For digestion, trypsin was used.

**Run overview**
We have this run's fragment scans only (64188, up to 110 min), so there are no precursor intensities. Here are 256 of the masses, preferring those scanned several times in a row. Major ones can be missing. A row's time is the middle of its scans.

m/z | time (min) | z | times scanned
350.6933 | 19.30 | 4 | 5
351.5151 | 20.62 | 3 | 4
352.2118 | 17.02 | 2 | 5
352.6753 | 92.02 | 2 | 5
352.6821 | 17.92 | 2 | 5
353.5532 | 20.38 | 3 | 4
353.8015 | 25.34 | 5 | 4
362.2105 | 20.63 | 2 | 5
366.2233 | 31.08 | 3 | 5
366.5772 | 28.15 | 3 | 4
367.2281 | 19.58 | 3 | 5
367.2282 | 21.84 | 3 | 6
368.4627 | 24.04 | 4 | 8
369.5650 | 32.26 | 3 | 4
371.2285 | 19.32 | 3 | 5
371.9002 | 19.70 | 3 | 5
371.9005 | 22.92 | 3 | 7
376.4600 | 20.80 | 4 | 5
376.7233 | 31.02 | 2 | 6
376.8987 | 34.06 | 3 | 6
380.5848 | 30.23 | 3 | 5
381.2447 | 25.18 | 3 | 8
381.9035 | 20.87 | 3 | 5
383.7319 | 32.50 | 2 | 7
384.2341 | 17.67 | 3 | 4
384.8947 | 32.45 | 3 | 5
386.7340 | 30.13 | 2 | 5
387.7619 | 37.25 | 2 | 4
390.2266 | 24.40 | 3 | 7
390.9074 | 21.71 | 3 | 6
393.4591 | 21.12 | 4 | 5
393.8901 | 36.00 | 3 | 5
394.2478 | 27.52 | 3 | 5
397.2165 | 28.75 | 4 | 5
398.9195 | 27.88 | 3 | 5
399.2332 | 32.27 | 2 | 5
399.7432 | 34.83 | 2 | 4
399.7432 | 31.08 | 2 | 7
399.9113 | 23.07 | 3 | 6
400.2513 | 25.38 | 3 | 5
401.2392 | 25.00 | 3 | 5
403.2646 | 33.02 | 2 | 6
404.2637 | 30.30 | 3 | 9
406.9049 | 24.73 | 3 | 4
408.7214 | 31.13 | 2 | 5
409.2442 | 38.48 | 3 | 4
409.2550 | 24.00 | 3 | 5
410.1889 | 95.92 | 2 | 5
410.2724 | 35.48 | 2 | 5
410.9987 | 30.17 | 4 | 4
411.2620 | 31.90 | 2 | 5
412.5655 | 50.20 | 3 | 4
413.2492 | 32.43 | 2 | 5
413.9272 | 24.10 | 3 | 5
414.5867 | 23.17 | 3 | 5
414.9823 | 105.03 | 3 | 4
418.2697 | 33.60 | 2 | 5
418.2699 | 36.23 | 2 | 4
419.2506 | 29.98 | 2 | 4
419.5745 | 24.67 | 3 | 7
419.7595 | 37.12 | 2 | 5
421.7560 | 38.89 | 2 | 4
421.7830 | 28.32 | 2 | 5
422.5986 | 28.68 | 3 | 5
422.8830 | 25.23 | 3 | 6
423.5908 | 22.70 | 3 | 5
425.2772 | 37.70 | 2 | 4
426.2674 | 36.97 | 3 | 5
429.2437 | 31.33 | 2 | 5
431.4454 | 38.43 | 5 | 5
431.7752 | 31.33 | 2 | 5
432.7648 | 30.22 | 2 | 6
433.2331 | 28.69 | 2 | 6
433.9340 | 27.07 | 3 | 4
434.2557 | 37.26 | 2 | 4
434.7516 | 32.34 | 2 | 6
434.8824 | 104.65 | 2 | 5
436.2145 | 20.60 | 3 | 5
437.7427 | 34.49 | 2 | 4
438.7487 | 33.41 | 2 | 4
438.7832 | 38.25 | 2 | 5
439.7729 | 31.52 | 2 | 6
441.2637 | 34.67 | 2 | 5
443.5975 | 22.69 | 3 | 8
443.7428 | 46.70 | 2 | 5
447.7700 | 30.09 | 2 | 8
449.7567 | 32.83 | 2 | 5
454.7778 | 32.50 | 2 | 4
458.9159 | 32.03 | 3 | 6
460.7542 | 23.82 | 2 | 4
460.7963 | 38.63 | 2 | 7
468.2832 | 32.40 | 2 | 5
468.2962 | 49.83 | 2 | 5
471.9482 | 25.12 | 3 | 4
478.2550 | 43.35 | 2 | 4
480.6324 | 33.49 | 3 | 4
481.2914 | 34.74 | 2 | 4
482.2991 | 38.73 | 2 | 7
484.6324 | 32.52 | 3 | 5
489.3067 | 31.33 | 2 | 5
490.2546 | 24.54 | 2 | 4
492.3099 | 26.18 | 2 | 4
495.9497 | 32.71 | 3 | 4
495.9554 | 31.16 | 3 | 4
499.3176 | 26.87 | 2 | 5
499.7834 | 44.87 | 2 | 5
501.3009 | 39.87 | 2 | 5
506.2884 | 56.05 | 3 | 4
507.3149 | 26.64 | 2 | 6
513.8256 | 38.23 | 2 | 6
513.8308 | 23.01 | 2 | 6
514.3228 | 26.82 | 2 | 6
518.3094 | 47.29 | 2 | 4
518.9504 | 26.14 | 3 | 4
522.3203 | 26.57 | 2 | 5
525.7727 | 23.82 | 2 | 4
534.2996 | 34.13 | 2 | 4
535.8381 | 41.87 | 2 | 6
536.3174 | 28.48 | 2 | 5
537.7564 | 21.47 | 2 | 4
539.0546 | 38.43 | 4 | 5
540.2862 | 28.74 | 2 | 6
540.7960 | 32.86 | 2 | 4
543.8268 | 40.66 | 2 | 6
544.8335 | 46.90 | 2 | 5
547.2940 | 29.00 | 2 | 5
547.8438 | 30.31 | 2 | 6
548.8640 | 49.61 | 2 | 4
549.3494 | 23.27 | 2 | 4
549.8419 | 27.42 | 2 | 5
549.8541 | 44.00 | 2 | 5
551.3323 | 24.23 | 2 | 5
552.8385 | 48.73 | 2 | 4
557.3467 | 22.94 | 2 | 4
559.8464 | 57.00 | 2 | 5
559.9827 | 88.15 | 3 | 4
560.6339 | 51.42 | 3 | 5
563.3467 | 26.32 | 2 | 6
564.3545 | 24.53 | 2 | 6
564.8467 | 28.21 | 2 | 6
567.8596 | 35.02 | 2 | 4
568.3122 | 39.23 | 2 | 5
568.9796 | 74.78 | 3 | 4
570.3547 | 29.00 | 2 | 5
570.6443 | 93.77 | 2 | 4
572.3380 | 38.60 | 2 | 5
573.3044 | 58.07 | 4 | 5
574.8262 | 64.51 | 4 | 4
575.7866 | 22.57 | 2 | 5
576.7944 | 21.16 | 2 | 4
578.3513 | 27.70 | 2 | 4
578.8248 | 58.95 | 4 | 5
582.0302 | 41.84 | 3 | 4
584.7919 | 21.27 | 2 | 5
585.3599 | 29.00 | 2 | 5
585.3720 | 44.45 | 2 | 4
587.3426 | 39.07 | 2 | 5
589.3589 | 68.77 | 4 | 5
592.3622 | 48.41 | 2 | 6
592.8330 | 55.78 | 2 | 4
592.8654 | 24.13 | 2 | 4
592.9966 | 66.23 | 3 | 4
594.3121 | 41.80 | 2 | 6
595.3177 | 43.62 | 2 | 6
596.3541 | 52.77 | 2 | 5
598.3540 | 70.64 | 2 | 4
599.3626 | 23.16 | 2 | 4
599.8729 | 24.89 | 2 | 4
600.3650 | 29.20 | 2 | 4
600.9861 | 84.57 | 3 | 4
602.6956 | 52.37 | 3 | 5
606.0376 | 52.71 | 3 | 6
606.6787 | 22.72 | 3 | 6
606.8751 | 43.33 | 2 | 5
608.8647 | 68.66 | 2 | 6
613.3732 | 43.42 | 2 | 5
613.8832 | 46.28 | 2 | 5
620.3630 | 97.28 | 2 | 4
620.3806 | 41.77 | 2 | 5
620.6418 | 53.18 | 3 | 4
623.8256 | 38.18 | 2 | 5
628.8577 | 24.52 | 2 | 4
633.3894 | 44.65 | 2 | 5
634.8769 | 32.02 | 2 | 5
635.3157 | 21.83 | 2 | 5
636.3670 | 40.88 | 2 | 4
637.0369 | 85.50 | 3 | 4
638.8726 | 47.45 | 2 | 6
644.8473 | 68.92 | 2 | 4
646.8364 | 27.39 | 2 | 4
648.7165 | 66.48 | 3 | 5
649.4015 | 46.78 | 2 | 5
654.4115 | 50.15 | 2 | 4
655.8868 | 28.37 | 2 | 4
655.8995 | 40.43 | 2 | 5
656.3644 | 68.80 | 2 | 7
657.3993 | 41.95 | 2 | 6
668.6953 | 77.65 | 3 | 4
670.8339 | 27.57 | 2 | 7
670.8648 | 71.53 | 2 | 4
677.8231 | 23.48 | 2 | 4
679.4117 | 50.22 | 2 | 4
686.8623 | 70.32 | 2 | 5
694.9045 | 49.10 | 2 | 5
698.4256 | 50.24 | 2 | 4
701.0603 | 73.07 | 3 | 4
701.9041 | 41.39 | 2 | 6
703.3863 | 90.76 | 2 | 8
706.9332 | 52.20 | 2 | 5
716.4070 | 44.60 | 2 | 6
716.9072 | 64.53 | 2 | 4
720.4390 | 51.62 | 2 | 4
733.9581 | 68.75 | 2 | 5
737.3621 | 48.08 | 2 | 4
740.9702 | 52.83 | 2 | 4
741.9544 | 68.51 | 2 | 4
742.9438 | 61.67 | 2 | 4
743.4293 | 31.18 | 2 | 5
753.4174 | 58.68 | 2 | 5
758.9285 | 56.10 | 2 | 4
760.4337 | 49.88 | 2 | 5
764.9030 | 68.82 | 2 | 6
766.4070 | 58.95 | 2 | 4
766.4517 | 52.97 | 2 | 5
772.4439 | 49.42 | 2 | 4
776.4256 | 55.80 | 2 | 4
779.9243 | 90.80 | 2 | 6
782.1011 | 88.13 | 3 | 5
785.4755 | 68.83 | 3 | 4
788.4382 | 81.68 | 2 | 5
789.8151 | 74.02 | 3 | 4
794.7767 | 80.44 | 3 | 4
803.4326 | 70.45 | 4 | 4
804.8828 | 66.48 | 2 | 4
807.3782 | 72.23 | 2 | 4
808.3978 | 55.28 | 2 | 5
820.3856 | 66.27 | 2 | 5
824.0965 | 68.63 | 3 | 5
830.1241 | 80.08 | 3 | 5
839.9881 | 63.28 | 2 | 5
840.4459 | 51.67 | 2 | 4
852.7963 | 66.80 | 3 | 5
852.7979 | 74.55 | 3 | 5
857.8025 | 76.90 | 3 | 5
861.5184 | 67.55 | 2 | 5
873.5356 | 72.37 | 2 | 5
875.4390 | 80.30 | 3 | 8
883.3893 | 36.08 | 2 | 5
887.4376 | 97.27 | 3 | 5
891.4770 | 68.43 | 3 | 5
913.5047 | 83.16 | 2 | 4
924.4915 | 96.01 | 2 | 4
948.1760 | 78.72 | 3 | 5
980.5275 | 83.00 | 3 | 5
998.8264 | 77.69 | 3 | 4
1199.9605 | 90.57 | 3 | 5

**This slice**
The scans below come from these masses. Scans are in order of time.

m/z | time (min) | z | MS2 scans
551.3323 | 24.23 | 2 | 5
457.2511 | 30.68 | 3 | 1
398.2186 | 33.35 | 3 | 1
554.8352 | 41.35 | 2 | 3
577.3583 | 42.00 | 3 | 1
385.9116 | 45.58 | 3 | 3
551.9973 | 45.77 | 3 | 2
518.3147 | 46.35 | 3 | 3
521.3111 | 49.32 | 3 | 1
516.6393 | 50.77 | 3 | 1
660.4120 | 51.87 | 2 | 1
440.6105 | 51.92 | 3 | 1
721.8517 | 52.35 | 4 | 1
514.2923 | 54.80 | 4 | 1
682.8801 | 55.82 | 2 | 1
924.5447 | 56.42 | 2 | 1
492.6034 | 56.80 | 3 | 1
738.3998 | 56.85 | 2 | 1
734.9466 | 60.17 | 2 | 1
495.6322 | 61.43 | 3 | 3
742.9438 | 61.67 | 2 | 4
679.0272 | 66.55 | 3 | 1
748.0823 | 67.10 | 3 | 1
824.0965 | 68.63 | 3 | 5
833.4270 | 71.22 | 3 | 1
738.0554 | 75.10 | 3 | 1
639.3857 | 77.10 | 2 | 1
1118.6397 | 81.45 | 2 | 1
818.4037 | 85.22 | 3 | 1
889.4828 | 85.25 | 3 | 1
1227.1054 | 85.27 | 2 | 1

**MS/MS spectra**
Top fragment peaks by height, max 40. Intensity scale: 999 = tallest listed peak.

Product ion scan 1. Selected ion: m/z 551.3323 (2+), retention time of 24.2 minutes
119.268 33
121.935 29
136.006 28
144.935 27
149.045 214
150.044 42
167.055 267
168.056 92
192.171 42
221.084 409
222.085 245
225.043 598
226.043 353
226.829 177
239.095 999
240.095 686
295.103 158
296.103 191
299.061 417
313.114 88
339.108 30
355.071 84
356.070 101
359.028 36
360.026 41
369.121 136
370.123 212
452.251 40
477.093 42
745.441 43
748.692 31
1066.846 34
Interpreted peaks: nothing assigned
Sequence: not identified

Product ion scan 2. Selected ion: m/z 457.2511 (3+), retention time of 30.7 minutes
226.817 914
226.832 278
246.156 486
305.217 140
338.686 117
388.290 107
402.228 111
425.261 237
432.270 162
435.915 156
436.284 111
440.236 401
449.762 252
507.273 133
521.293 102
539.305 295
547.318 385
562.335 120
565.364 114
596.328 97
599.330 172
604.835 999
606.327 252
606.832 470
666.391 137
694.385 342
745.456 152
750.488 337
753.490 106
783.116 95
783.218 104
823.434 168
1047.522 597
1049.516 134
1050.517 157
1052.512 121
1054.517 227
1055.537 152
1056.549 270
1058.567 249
Interpreted peaks:
  440.236 y4
  539.305 y5 +V
  338.686 y6 2+ +H
  823.434 y7 +F
  547.318 b3 +[TMTpro]-GGQ
  694.385 b4 +F
  1058.567 b8
  666.391 a4
  305.217 intact tag
Sequence: [TMTpro]-GGQFHVGAHR (confidence 0.80); else something unlisted (confidence 0.20)

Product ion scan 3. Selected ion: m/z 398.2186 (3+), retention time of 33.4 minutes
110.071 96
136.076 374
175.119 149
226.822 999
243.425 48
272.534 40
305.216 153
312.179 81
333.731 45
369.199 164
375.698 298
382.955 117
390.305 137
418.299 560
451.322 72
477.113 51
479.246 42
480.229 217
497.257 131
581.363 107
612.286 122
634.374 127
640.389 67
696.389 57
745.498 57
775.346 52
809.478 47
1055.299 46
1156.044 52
Interpreted peaks:
  175.119 y1 +R
  312.179 y2 +H
  369.199 y3 +G
  497.257 y4 +Q
  612.286 y5 +D
  775.346 y6 +Y
  418.299 b1 +[TMTpro]-L
  581.363 b2 +Y
  696.389 b3 +D
  479.246 y4-H2O
  480.229 y4-NH3
  390.305 a1
  110.071 Imm-H
  136.076 Imm-Y
  305.216 intact tag
Sequence: [TMTpro]-LYDQGHR (confidence 0.99)

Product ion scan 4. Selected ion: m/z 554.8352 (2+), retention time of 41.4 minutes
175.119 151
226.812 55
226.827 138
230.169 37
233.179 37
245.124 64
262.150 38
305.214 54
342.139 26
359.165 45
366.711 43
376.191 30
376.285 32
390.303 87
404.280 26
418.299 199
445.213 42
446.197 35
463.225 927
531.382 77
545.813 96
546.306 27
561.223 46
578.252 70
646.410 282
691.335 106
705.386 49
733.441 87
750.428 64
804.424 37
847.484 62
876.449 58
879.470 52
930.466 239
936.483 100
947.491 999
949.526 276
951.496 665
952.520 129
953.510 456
Interpreted peaks:
  175.119 y1 +R
  705.386 y7
  404.280 b1 +[TMTpro]-V
  750.428 b5
  376.285 a1
  305.214 intact tag
Sequence: [TMTpro]-VASTSLAR (confidence 0.90)

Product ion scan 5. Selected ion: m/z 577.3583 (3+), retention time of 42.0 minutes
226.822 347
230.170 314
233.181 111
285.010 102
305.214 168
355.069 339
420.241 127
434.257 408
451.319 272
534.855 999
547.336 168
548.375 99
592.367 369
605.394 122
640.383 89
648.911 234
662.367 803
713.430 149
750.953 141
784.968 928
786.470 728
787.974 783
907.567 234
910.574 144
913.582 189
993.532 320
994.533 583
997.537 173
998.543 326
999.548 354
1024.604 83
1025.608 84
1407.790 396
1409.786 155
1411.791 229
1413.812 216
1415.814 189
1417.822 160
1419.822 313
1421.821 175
Interpreted peaks:
  451.319 y1 +K[TMTpro]
  534.855 y4 2+ +GQK[TMTpro]
  592.367 y5 2+ +N[Deamidated]
  648.911 y6 2+ +I
  434.257 b1 +[TMTpro]-E
  547.336 b2 +I
  662.367 b3 +N[Deamidated]
  640.383 b6 2+ +GQK[TMTpro]
  305.214 intact tag
Sequence: [TMTpro]-EIN[Deamidated]GQK[TMTpro]K[TMTpro] (confidence 0.95)

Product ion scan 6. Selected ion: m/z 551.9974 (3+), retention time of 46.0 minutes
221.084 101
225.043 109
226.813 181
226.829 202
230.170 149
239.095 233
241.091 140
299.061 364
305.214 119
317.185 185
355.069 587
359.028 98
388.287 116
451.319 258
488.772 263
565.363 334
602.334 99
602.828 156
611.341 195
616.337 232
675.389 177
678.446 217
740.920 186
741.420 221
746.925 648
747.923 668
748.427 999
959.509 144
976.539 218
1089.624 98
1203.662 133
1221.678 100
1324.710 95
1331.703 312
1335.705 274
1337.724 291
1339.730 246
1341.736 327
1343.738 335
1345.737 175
Interpreted peaks:
  451.319 y1 +K[TMTpro]
  565.363 y2 +N
  678.446 y3 +I
  317.185 b3 2+ +[TMTpro]-GRD
  976.539 b6 +ITE
  488.772 b6 2+
  1089.624 b7 +I
  1203.662 b8 +N
  602.334 b8 2+
  616.337 b3-NH3
  959.509 b6-NH3
  305.214 intact tag
Sequence: [TMTpro]-GRDITEINK[TMTpro] (confidence 0.99)

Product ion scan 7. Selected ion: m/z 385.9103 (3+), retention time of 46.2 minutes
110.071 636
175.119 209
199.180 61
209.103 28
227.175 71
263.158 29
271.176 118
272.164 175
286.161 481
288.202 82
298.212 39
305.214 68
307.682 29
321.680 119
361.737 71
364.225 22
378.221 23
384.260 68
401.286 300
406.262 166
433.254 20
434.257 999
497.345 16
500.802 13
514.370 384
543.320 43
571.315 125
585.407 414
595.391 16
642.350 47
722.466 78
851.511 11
Interpreted peaks:
  175.119 y1 +R
  288.202 y2 +L
  401.286 y3 +L
  514.370 y4 +I
  585.407 y5 +A
  722.466 y6 +H
  361.737 y6 2+
  434.257 b1 +[TMTpro]-E
  571.315 b2 +H
  286.161 b2 2+
  642.350 b3 +A
  321.680 b3 2+
  378.221 b4 2+ +I
  271.176 y2-NH3
  384.260 y3-NH3
  497.345 y4-NH3
  406.262 a1
  543.320 a2
  199.180 internal-IL-CO
  209.103 internal-HA
  227.175 internal-IL
  298.212 internal-AIL
  110.071 Imm-H
  305.214 intact tag
Sequence: [TMTpro]-EHAILLR (confidence 0.99)

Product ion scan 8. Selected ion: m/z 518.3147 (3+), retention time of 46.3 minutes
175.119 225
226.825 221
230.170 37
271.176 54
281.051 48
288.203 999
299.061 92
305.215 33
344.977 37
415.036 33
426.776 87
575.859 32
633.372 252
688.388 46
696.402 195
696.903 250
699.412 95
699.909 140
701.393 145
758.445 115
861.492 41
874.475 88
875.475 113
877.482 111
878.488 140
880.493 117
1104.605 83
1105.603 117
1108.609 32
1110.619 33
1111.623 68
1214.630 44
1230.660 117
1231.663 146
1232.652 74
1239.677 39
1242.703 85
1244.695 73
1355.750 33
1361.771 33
Interpreted peaks:
  175.119 y1 +R
  288.203 y2 +L
  701.393 y6
  426.776 b2 2+ +[TMTpro]-K[TMTpro]D
  575.859 b5 2+ +QGI
  633.372 b6 2+ +D
  271.176 y2-NH3
  305.215 intact tag
Sequence: [TMTpro]-K[TMTpro]DQGIDLR (confidence 0.95)

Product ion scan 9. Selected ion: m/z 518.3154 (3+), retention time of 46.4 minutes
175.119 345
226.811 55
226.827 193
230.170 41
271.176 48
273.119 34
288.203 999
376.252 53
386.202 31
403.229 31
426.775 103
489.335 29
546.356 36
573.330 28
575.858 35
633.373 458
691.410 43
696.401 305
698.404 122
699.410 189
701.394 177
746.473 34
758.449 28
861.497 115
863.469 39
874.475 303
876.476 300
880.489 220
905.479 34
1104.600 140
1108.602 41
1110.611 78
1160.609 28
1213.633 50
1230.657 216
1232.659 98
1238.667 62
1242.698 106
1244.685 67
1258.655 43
Same precursor as scan 8 and at about the same time. Recurring here: that scan's b2 2+, b5 2+, b6 2+, y1, y2 and y6.
Interpreted peaks:
  175.119 y1 +R
  288.203 y2 +L
  403.229 y3 +D
  573.330 y5 +GI
  701.394 y6 +Q
  426.775 b2 2+ +[TMTpro]-K[TMTpro]D
  575.858 b5 2+ +QGI
  633.373 b6 2+ +D
  271.176 y2-NH3
  386.202 y3-NH3
Sequence: [TMTpro]-K[TMTpro]DQGIDLR (confidence 0.98)

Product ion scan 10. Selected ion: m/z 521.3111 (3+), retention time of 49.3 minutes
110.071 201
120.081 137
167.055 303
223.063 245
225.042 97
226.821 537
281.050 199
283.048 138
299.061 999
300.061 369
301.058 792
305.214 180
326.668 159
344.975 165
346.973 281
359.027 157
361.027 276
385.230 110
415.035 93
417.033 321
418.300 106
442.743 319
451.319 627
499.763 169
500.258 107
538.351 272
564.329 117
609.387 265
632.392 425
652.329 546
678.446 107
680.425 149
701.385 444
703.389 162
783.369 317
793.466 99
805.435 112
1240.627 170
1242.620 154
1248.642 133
Interpreted peaks:
  451.319 y1 +K[TMTpro]
  678.446 y3 +NI
  793.466 y4 +D
  418.300 b1 +[TMTpro]-L
  632.392 b3 +VD
  385.230 b4 2+ +H
  442.743 b5 2+ +D
  499.763 b6 2+ +N
  110.071 Imm-H
  305.214 intact tag
Sequence: [TMTpro]-LVDHDNIK[TMTpro] (confidence 0.99)

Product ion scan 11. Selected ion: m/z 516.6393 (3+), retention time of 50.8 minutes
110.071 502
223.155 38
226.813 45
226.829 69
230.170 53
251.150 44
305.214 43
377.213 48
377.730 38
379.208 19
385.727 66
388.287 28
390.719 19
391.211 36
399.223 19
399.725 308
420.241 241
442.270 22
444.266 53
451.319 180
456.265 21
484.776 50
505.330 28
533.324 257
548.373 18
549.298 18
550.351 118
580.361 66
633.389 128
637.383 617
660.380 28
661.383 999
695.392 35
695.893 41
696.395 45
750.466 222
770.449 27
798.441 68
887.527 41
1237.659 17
Interpreted peaks:
  451.319 y1 +K[TMTpro]
  580.361 y2 +E
  637.383 y3 +G
  750.466 y4 +L
  887.527 y5 +H
  444.266 y5 2+
  420.241 b1 +[TMTpro]-D
  533.324 b2 +L
  661.383 b3 +Q
  798.441 b4 +H
  399.725 b4 2+
  456.265 b5 2+ +L
  484.776 b6 2+ +G
  549.298 b7 2+ +E
  390.719 b4-H2O 2+
  391.211 b4-NH3 2+
  505.330 a2
  633.389 a3
  770.449 a4
  223.155 internal-HL-CO
  251.150 internal-HL
  379.208 internal-LQH
  110.071 Imm-H
  305.214 intact tag
Sequence: [TMTpro]-DLQHLGEK[TMTpro] (confidence 0.99)

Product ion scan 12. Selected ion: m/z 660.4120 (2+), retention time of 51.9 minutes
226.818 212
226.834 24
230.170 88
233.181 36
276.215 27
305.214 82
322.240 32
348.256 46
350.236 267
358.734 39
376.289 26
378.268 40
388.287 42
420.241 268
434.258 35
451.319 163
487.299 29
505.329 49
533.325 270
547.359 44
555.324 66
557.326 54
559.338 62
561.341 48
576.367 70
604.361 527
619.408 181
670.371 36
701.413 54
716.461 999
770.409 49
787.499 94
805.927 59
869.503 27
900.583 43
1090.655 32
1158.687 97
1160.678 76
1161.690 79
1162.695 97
Interpreted peaks:
  451.319 y1 +K[TMTpro]
  619.408 y3 +PA
  716.461 y4 +P
  358.734 y4 2+
  787.499 y5 +A
  900.583 y6 +L
  420.241 b1 +[TMTpro]-D
  533.325 b2 +L
  604.361 b3 +A
  701.413 b4 +P
  869.503 b6 +PA
  505.329 a2
  576.367 a3
  305.214 intact tag
Sequence: [TMTpro]-DLAPPAK[TMTpro] (confidence 0.99)

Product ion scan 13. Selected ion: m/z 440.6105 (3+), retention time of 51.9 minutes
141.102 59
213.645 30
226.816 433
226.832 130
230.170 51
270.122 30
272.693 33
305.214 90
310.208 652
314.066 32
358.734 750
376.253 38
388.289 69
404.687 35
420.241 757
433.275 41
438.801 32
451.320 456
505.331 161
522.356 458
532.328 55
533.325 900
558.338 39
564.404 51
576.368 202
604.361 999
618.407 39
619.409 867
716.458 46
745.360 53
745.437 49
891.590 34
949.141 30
The same neutral mass as scan 12, at another charge and at about the same time. The peaks in common include scan 12's b1, b2, b3, y1, y3, y4 and y4 2+.
Interpreted peaks:
  451.320 y1 +K[TMTpro]
  522.356 y2 +A
  619.409 y3 +P
  310.208 y3 2+
  716.458 y4 +P
  358.734 y4 2+
  420.241 b1 +[TMTpro]-D
  533.325 b2 +L
  604.361 b3 +A
  505.331 a2
  576.368 a3
  305.214 intact tag
Sequence: [TMTpro]-DLAPPAK[TMTpro] (confidence 0.99)

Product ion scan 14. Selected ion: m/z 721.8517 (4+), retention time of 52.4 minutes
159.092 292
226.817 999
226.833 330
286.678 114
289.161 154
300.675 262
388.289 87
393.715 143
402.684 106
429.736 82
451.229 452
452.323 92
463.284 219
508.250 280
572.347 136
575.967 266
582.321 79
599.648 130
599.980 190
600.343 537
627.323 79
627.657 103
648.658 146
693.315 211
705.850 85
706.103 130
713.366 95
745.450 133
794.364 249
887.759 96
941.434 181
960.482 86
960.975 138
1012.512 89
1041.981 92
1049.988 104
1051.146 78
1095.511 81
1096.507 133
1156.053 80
Interpreted peaks:
  289.161 y2 +NR
  693.315 y6
  794.364 y7 +T
  941.434 y8 +F
  1049.988 y15 2+
  463.284 b2 +[TMTpro]-TG
  600.343 b3 +H
  300.675 b3 2+
  393.715 b4 2+ +W
  451.229 b5 2+ +D
  508.250 b6 2+ +N
  575.967 b9 3+ +YK[TMTpro]D
  599.648 b10 3+ +A
  648.658 b11 3+ +M[Oxidation]
  1095.511 y10-CH4SO
  572.347 a3
  705.850 p-CH4SO 4+
  159.092 Imm-W
  599.980 b10 3+ M+1
  706.103 p-CH4SO 4+ M+1
Sequence: [TMTpro]-TGHWDNYK[TMTpro]DAM[Oxidation]FTTSSENR (confidence 0.99)

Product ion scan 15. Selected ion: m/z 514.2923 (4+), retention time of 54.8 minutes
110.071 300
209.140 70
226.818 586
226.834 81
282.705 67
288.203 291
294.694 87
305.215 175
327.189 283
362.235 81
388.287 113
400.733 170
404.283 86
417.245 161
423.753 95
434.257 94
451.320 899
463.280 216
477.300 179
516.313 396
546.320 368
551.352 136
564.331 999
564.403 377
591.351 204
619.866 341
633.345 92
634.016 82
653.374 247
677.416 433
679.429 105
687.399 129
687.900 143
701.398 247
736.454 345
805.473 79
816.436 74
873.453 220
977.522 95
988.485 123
Interpreted peaks:
  288.203 y2 +IR
  417.245 y3 +E
  516.313 y4 +V
  653.374 y5 +H
  327.189 y5 2+
  816.436 y6 +Y
  873.453 y7 +G
  988.485 y8 +D
  434.257 b1 +[TMTpro]-E
  477.300 b3 2+ +SK[TMTpro]
  591.351 b5 2+ +LD
  619.866 b6 2+ +G
  701.398 b7 2+ +Y
  110.071 Imm-H
  305.215 intact tag
Sequence: [TMTpro]-ESK[TMTpro]LDGYHVEIR (confidence 0.99)
Looks chimeric with: [TMTpro]-GTTLQGDLK[TMTpro]/3 at m/z 514.31, with y1 451.320, b2 463.280, b3 564.331, y2 564.403, b4 677.416, y3 679.429, y4 736.454, b5 805.473, b7 977.522

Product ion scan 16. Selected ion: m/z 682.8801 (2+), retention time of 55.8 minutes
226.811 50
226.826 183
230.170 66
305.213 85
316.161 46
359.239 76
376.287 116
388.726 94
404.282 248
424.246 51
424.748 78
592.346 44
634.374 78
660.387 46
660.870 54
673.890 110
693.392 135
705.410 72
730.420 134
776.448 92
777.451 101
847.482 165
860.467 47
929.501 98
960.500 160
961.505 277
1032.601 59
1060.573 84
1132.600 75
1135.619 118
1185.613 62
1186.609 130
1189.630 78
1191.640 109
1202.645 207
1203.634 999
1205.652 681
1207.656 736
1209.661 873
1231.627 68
Interpreted peaks:
  359.239 y3 +ALR
  929.501 y9
  592.346 b3 +[TMTpro]-MGV
  693.392 b4 +T
  305.213 intact tag
Sequence: [TMTpro]-MGVTPSEALR (confidence 0.90)
Looks chimeric with: [TMTpro]-VTEAAALASAR/2 at m/z 682.40, with b3 634.374, b4 705.410, y8 730.420, b5 776.448, b6 847.482

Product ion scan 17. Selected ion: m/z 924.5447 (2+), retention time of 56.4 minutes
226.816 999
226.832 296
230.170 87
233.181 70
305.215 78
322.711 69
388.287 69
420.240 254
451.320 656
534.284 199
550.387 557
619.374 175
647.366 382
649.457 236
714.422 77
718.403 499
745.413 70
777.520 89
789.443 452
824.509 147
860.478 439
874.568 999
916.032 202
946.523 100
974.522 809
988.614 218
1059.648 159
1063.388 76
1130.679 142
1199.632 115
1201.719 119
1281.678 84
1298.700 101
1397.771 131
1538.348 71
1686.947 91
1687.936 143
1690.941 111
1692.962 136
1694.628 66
Interpreted peaks:
  451.320 y1 +K[TMTpro]
  550.387 y2 +V
  649.457 y3 +V
  777.520 y4 +Q
  874.568 y5 +P
  988.614 y6 +N
  1059.648 y7 +A
  1130.679 y8 +A
  1201.719 y9 +A
  420.240 b1 +[TMTpro]-D
  534.284 b2 +N
  647.366 b3 +L
  718.403 b4 +A
  789.443 b5 +A
  860.478 b6 +A
  974.522 b7 +N
  1199.632 b9 +PQ
  1298.700 b10 +V
  1397.771 b11 +V
  1281.678 b10-NH3
  619.374 a3
  946.523 a7
  916.032 p-NH3 2+
  305.215 intact tag
Sequence: [TMTpro]-DNLAAANPQVVK[TMTpro] (confidence 0.99)

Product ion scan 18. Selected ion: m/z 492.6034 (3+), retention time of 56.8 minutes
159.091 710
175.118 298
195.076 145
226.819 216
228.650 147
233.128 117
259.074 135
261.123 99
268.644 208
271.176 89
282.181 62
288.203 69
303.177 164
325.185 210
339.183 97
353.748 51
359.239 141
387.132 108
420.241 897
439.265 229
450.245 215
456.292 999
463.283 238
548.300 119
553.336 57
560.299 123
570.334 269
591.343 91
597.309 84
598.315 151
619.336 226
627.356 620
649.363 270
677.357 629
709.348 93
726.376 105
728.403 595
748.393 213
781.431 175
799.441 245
Interpreted peaks:
  175.118 y1 +R
  288.203 y2 +L
  359.239 y3 +A
  456.292 y4 +P
  228.650 y4 2+
  570.334 y5 +N
  627.356 y6 +G
  728.403 y7 +T
  799.441 y8 +A
  420.241 b1 +[TMTpro]-D
  677.357 b3 +AW
  748.393 b4 +A
  271.176 y2-NH3
  439.265 y4-NH3
  781.431 y8-H2O
  463.283 a2
  649.363 a3
  282.181 internal-PAL
  159.091 Imm-W
Sequence: [TMTpro]-DAWATGNPALR (confidence 0.99)

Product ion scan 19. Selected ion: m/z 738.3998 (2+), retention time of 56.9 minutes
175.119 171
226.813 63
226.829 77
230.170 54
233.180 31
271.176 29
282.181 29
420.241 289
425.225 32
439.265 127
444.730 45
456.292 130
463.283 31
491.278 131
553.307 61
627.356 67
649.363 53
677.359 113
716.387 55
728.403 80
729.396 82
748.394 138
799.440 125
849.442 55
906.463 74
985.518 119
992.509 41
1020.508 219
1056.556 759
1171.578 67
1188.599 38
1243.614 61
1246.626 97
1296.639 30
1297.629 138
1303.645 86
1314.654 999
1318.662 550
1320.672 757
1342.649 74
The same neutral mass as scan 18, at another charge and at about the same time. The peaks in common include that scan's b1, b3, b4, y1, y4, y6, y7 and y8.
Interpreted peaks:
  175.119 y1 +R
  456.292 y4 +PAL
  627.356 y6 +GN
  728.403 y7 +T
  799.440 y8 +A
  985.518 y9 +W
  1056.556 y10 +A
  420.241 b1 +[TMTpro]-D
  491.278 b2 +A
  677.359 b3 +W
  748.394 b4 +A
  849.442 b5 +T
  906.463 b6 +G
  1020.508 b7 +N
  1188.599 b9 +PA
  271.176 y2-NH3
  439.265 y4-NH3
  553.307 y5-NH3
  1171.578 b9-NH3
  463.283 a2
  649.363 a3
  992.509 a7
  729.396 p-H2O 2+
  282.181 internal-PAL
Sequence: [TMTpro]-DAWATGNPALR (confidence 0.99)

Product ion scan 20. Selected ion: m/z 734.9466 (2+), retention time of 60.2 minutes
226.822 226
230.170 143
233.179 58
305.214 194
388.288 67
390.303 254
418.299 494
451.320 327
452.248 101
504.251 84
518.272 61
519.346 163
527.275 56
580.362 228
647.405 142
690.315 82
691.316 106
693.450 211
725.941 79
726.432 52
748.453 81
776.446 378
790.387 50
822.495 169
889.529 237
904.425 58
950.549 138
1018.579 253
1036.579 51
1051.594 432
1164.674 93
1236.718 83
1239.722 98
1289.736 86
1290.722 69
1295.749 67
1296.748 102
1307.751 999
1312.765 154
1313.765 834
Interpreted peaks:
  451.320 y1 +K[TMTpro]
  580.362 y2 +E
  693.450 y3 +L
  822.495 y4 +E
  950.549 y5 +Q
  1051.594 y6 +T
  418.299 b1 +[TMTpro]-I
  519.346 b2 +T
  647.405 b3 +Q
  776.446 b4 +E
  889.529 b5 +L
  1018.579 b6 +E
  390.303 a1
  748.453 a4
  725.941 p-H2O 2+
  726.432 p-NH3 2+
  305.214 intact tag
Sequence: [TMTpro]-ITQELEK[TMTpro] (confidence 0.99)

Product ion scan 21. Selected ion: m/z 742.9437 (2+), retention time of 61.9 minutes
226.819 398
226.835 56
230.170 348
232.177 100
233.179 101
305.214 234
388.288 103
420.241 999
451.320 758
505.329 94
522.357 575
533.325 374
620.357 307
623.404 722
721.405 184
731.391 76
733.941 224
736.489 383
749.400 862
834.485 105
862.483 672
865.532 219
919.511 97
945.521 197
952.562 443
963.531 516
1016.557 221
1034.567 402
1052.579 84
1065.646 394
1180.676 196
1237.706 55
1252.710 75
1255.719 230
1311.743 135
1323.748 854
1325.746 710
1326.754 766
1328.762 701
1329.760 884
Interpreted peaks:
  451.320 y1 +K[TMTpro]
  522.357 y2 +A
  623.404 y3 +T
  736.489 y4 +L
  865.532 y5 +E
  952.562 y6 +S
  1065.646 y7 +I
  420.241 b1 +[TMTpro]-D
  533.325 b2 +I
  620.357 b3 +S
  749.400 b4 +E
  862.483 b5 +L
  963.531 b6 +T
  1034.567 b7 +A
  731.391 b4-H2O
  945.521 b6-H2O
  1016.557 b7-H2O
  505.329 a2
  721.405 a4
  834.485 a5
  733.941 p-H2O 2+
  305.214 intact tag
Sequence: [TMTpro]-DISELTAK[TMTpro] (confidence 0.99)

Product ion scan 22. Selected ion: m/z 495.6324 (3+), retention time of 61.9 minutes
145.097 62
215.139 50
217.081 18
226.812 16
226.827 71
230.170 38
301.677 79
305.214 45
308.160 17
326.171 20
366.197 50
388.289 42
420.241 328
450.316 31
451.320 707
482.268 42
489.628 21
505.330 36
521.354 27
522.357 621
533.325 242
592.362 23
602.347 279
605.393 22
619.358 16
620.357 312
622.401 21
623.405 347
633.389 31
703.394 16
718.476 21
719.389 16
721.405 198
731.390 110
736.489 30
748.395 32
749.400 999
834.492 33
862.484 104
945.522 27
The same neutral mass as scan 21, at another charge and at about the same time. Shared peaks include that scan's b2, b3, b4, b5, y1, y2, y3 and y4.
Interpreted peaks:
  451.320 y1 +K[TMTpro]
  522.357 y2 +A
  623.405 y3 +T
  736.489 y4 +L
  420.241 b1 +[TMTpro]-D
  533.325 b2 +I
  620.357 b3 +S
  749.400 b4 +E
  862.484 b5 +L
  605.393 y3-H2O
  718.476 y4-H2O
  602.347 b3-H2O
  731.390 b4-H2O
  945.522 b6-H2O
  505.330 a2
  592.362 a3
  721.405 a4
  834.492 a5
  489.628 p-H2O 3+
  215.139 internal-LT
  217.081 internal-SE
  305.214 intact tag
Sequence: [TMTpro]-DISELTAK[TMTpro] (confidence 0.99)

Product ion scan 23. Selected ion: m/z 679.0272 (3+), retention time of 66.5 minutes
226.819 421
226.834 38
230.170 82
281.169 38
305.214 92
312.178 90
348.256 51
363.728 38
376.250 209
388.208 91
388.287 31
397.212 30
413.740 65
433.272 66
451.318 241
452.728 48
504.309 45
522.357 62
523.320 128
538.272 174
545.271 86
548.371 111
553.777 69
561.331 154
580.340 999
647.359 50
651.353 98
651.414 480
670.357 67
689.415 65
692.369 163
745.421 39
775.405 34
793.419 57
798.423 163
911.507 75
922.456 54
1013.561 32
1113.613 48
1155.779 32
Interpreted peaks:
  312.178 y2 +HR
  538.272 y4 +PE
  651.353 y5 +L
  798.423 y6 +F
  911.507 y7 +L
  1113.613 y9 +TT
  433.272 b1 +[TMTpro]-Q
  504.309 b2 +A
  561.331 b3 +G
  692.369 b4 +M
  793.419 b5 +T
  922.456 b6 +E
  775.405 b5-H2O
  305.214 intact tag
Sequence: [TMTpro]-QAGMTETTLFLPEHR (confidence 0.99)

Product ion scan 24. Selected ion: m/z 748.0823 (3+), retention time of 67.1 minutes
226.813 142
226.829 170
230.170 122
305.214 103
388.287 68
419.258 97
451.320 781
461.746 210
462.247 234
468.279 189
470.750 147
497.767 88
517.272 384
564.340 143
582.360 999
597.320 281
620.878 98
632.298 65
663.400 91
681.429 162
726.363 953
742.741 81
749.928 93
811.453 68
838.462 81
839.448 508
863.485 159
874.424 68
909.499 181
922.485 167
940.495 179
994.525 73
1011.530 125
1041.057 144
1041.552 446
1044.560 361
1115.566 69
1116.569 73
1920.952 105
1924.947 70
Interpreted peaks:
  517.272 y4
  632.298 y5 +D
  874.424 y7 +EI
  1115.566 y9 +IQ
  419.258 b1 +[TMTpro]-N
  564.340 b4 2+ +FK[TMTpro]E
  620.878 b5 2+ +I
  863.485 b9 2+
  305.214 intact tag
  1116.569 y9 M+1
Sequence: [TMTpro]-NFK[TMTpro]EIQEIDLNDR (confidence 0.90)

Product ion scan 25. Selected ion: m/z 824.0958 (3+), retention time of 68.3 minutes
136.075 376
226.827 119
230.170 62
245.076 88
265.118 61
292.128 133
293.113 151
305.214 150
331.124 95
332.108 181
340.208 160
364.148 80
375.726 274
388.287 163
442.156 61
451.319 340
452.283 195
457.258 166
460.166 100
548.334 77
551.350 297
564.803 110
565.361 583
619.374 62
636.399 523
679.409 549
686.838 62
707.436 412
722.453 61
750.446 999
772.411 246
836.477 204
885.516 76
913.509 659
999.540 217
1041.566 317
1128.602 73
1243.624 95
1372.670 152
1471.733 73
Interpreted peaks:
  451.319 y1 +K[TMTpro]
  565.361 y2 +N
  636.399 y3 +A
  707.436 y4 +A
  836.477 y5 +E
  999.540 y6 +Y
  452.283 b1 +[TMTpro]-F
  551.350 b2 +V
  679.409 b3 +Q
  750.446 b4 +A
  913.509 b5 +Y
  1041.566 b6 +Q
  1128.602 b7 +S
  1243.624 b8 +D
  1372.670 b9 +E
  1471.733 b10 +V
  548.334 y2-NH3
  619.374 y3-NH3
  722.453 a4
  885.516 a5
  245.076 internal-DE
  265.118 internal-YE-CO
  292.128 internal-YQ
  293.113 internal-YE
  331.124 internal-QSD
  332.108 internal-SDE
  364.148 internal-YEA
  460.166 internal-QSDE
  136.075 Imm-Y
  305.214 intact tag
Sequence: [TMTpro]-FVQAYQSDEVYEAANK[TMTpro] (confidence 0.99)

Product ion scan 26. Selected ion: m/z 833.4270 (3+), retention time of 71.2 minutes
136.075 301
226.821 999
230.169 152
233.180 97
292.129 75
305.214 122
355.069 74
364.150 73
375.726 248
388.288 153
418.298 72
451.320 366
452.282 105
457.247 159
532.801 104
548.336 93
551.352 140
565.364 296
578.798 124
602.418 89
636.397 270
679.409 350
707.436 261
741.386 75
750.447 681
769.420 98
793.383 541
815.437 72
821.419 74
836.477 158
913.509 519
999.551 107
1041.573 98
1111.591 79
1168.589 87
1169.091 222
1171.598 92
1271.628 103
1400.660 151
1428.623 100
Compared with scan 25, this peptide measures about 27.99 Da heavier. Shared peaks include that scan's b5, b6, y1, y2, y3, y4, y5 and y6. Shifted by that mass: that scan's b8 to 1271.628, b9 to 1400.660.
Interpreted peaks:
  451.320 y1 +K[TMTpro]
  565.364 y2 +N
  636.397 y3 +A
  707.436 y4 +A
  836.477 y5 +E
  999.551 y6 +Y
  793.383 y11 2+
  452.282 b1 +[TMTpro]-F
  551.352 b2 +V
  679.409 b3 +Q
  750.447 b4 +A
  913.509 b5 +Y
  1041.573 b6 +Q
  1271.628 b8 +S[Formyl]D
  1400.660 b9 +E
  548.336 y2-NH3
  292.129 internal-YQ
  364.150 internal-YEA
  136.075 Imm-Y
  305.214 intact tag
Sequence: [TMTpro]-FVQAYQS[Formyl]DEVYEAANK[TMTpro] (confidence 0.90)

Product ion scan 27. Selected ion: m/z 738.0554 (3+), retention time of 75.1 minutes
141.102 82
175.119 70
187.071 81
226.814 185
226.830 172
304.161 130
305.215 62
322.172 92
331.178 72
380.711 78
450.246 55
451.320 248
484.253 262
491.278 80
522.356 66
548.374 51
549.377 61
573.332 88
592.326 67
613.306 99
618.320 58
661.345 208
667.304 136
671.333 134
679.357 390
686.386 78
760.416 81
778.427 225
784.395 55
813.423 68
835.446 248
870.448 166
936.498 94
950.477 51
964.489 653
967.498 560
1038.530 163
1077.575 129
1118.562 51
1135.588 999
Interpreted peaks:
  175.119 y1 +R
  450.246 y3 +FQ
  613.306 y4 +Y
  813.423 y6 +SL
  870.448 y7 +G
  967.498 y8 +P
  484.253 y8 2+
  1038.530 y9 +A
  1135.588 y10 +P
  491.278 b2 +[TMTpro]-GE
  592.326 b3 +T
  679.357 b4 +S
  778.427 b5 +V
  835.446 b6 +G
  964.489 b7 +E
  1077.575 b8 +L
  950.477 y8-NH3
  1118.562 y10-NH3
  661.345 b4-H2O
  760.416 b5-H2O
  936.498 a7
  187.071 internal-GE
  305.215 intact tag
Sequence: [TMTpro]-GETSVGELPAPGSLYFQR (confidence 0.99)

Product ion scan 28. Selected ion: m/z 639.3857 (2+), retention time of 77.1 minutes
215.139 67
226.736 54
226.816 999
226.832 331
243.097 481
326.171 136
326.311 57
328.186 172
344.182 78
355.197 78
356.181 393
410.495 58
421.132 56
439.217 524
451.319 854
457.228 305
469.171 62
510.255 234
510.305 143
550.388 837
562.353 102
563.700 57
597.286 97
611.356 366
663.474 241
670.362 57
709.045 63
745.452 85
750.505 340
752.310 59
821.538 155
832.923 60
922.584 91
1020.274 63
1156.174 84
Interpreted peaks:
  451.319 y1 +K[TMTpro]
  550.388 y2 +V
  663.474 y3 +L
  750.505 y4 +S
  821.538 y5 +A
  922.584 y6 +T
  243.097 b2 +[Acetyl]-AE
  356.181 b3 +I
  457.228 b4 +T
  439.217 b4-H2O
  510.255 b5-H2O
  597.286 b6-H2O
  328.186 a3
  215.139 internal-IT
  326.171 internal-EIT-H2O
  344.182 internal-EIT
Sequence: [Acetyl]-AEITASLVK[TMTpro] (confidence 0.99)

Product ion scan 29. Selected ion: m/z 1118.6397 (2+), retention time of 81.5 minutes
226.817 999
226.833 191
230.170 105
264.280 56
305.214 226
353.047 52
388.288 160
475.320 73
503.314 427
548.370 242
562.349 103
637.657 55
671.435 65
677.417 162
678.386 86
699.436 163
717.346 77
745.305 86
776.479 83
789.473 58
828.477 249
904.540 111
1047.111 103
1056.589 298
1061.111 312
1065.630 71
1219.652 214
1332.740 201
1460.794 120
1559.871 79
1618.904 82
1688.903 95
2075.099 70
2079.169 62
Interpreted peaks:
  548.370 y2 +K[TMTpro]P
  677.417 y3 +E
  776.479 y4 +V
  904.540 y5 +Q
  503.314 b2 +[TMTpro]-PT
  699.436 b4 +PV
  828.477 b5 +E
  1056.589 b7 +LD
  1219.652 b8 +Y
  1332.740 b9 +I
  1460.794 b10 +Q
  1559.871 b11 +V
  1688.903 b12 +E
  1061.111 b13 2+ +K[TMTpro]
  1618.904 y11-H2O
  475.320 a2
  562.349 internal-EK[TMTpro]
  717.346 internal-PVELDY
  789.473 internal-QVEK[TMTpro]
  305.214 intact tag
Sequence: [TMTpro]-PTPVELDYIQVEK[TMTpro]P (confidence 0.99)

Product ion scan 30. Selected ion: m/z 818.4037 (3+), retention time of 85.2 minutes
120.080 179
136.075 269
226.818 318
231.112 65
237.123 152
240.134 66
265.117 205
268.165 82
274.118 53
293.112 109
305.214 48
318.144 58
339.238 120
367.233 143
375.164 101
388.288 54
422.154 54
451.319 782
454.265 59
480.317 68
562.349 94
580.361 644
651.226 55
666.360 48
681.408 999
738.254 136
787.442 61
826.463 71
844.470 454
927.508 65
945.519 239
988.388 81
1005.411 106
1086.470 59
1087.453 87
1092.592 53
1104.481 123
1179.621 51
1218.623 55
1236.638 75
Interpreted peaks:
  451.319 y1 +K[TMTpro]
  580.361 y2 +E
  681.408 y3 +T
  844.470 y4 +Y
  945.519 y5 +T
  1092.592 y6 +F
  1179.621 y7 +S
  1236.638 y8 +G
  293.112 b2 +YE
  422.154 b3 +E
  651.226 b5 +DN
  738.254 b6 +S
  1005.411 b9 +PLG
  1104.481 b10 +V
  562.349 y2-H2O
  826.463 y4-H2O
  927.508 y5-H2O
  1218.623 y8-H2O
  666.360 y9-H2O 2+
  988.388 b9-NH3
  1086.470 b10-H2O
  1087.453 b10-NH3
  265.117 a2
  268.165 internal-PLG
  367.233 internal-PLGV
  480.317 internal-PLGVI
  120.080 Imm-F
  136.075 Imm-Y
  305.214 intact tag
Sequence: YEEDNSPLGVIGSFTYTEK[TMTpro] (confidence 0.99)

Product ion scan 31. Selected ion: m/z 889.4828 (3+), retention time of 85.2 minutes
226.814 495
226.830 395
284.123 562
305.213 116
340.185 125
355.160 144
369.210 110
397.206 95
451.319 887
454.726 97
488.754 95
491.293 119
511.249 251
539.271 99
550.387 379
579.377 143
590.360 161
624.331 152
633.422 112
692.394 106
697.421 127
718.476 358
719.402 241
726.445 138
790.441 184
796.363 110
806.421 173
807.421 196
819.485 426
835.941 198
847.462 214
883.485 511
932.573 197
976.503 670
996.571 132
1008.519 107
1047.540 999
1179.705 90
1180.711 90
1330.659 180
Interpreted peaks:
  451.319 y1 +K[TMTpro]
  550.387 y2 +V
  697.421 y3 +M[Oxidation]
  883.485 y5 +GE
  996.571 y6 +L
  491.293 b1 +[TMTpro]-W
  590.360 b2 +V
  719.402 b3 +E
  790.441 b4 +A
  847.462 b5 +G
  976.503 b6 +E
  1047.540 b7 +A
  1330.659 b10 +PAD
  633.422 y3-CH4SO
  819.485 y5-CH4SO
  932.573 y6-CH4SO
  284.123 internal-PAD
  355.160 internal-GEAP
  397.206 internal-PADI
  511.249 internal-PADIN
  624.331 internal-PADINL
  305.213 intact tag
Sequence: [TMTpro]-WVEAGEAPADINLLGEM[Oxidation]VK[TMTpro] (confidence 0.99)

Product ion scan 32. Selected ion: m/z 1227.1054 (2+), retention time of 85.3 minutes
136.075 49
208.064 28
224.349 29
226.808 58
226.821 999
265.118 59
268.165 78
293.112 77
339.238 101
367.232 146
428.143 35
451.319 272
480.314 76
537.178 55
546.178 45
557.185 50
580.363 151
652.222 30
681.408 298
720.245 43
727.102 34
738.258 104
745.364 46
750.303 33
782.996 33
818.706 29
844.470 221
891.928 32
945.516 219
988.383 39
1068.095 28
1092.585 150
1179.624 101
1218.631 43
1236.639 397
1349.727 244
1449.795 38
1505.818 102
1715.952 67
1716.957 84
Same neutral mass as scan 30, in a different charge state and at about the same time. Recurring here: scan 30's y1, y2, y3, y4, y5, y6, y7 and y8.
Interpreted peaks:
  451.319 y1 +K[TMTpro]
  580.363 y2 +E
  681.408 y3 +T
  844.470 y4 +Y
  945.516 y5 +T
  1092.585 y6 +F
  1179.624 y7 +S
  1236.639 y8 +G
  1349.727 y9 +I
  1505.818 y11 +GV
  1715.952 y13 +PL
  293.112 b2 +YE
  537.178 b4 +ED
  738.258 b6 +NS
  1218.631 y8-H2O
  720.245 b6-H2O
  988.383 b9-NH3
  265.118 a2
  268.165 internal-PLG
  367.232 internal-PLGV
  480.314 internal-PLGVI
  136.075 Imm-Y
  1716.957 y13 M+1
Sequence: YEEDNSPLGVIGSFTYTEK[TMTpro] (confidence 0.99)

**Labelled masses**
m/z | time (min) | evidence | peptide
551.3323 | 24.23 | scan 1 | no label
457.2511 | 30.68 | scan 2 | [TMTpro]-GGQFHVGAHR (uncertain)
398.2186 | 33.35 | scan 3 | [TMTpro]-LYDQGHR
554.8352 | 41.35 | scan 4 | [TMTpro]-VASTSLAR
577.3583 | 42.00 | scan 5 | [TMTpro]-EIN[Deamidated]GQK[TMTpro]K[TMTpro]
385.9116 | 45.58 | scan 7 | [TMTpro]-EHAILLR
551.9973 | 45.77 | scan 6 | [TMTpro]-GRDITEINK[TMTpro]
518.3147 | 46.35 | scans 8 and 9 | [TMTpro]-K[TMTpro]DQGIDLR
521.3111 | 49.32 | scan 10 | [TMTpro]-LVDHDNIK[TMTpro]
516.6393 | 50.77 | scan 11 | [TMTpro]-DLQHLGEK[TMTpro]
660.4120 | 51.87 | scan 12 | [TMTpro]-DLAPPAK[TMTpro]
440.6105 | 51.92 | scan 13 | [TMTpro]-DLAPPAK[TMTpro]
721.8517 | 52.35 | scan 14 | [TMTpro]-TGHWDNYK[TMTpro]DAM[Oxidation]FTTSSENR
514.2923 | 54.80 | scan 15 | [TMTpro]-ESK[TMTpro]LDGYHVEIR
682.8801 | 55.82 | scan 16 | [TMTpro]-MGVTPSEALR
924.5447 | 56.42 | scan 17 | [TMTpro]-DNLAAANPQVVK[TMTpro]
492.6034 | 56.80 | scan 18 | [TMTpro]-DAWATGNPALR
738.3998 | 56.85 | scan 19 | [TMTpro]-DAWATGNPALR
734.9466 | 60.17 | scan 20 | [TMTpro]-ITQELEK[TMTpro]
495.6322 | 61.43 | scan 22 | [TMTpro]-DISELTAK[TMTpro]
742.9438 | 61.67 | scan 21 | [TMTpro]-DISELTAK[TMTpro]
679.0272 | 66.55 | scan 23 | [TMTpro]-QAGMTETTLFLPEHR
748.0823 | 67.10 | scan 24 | [TMTpro]-NFK[TMTpro]EIQEIDLNDR
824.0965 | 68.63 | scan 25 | [TMTpro]-FVQAYQSDEVYEAANK[TMTpro]
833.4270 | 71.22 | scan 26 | [TMTpro]-FVQAYQS[Formyl]DEVYEAANK[TMTpro]
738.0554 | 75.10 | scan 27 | [TMTpro]-GETSVGELPAPGSLYFQR
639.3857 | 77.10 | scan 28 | [Acetyl]-AEITASLVK[TMTpro]
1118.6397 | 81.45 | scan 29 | [TMTpro]-PTPVELDYIQVEK[TMTpro]P
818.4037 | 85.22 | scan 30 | YEEDNSPLGVIGSFTYTEK[TMTpro]
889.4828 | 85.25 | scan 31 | [TMTpro]-WVEAGEAPADINLLGEM[Oxidation]VK[TMTpro]
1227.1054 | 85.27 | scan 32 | YEEDNSPLGVIGSFTYTEK[TMTpro]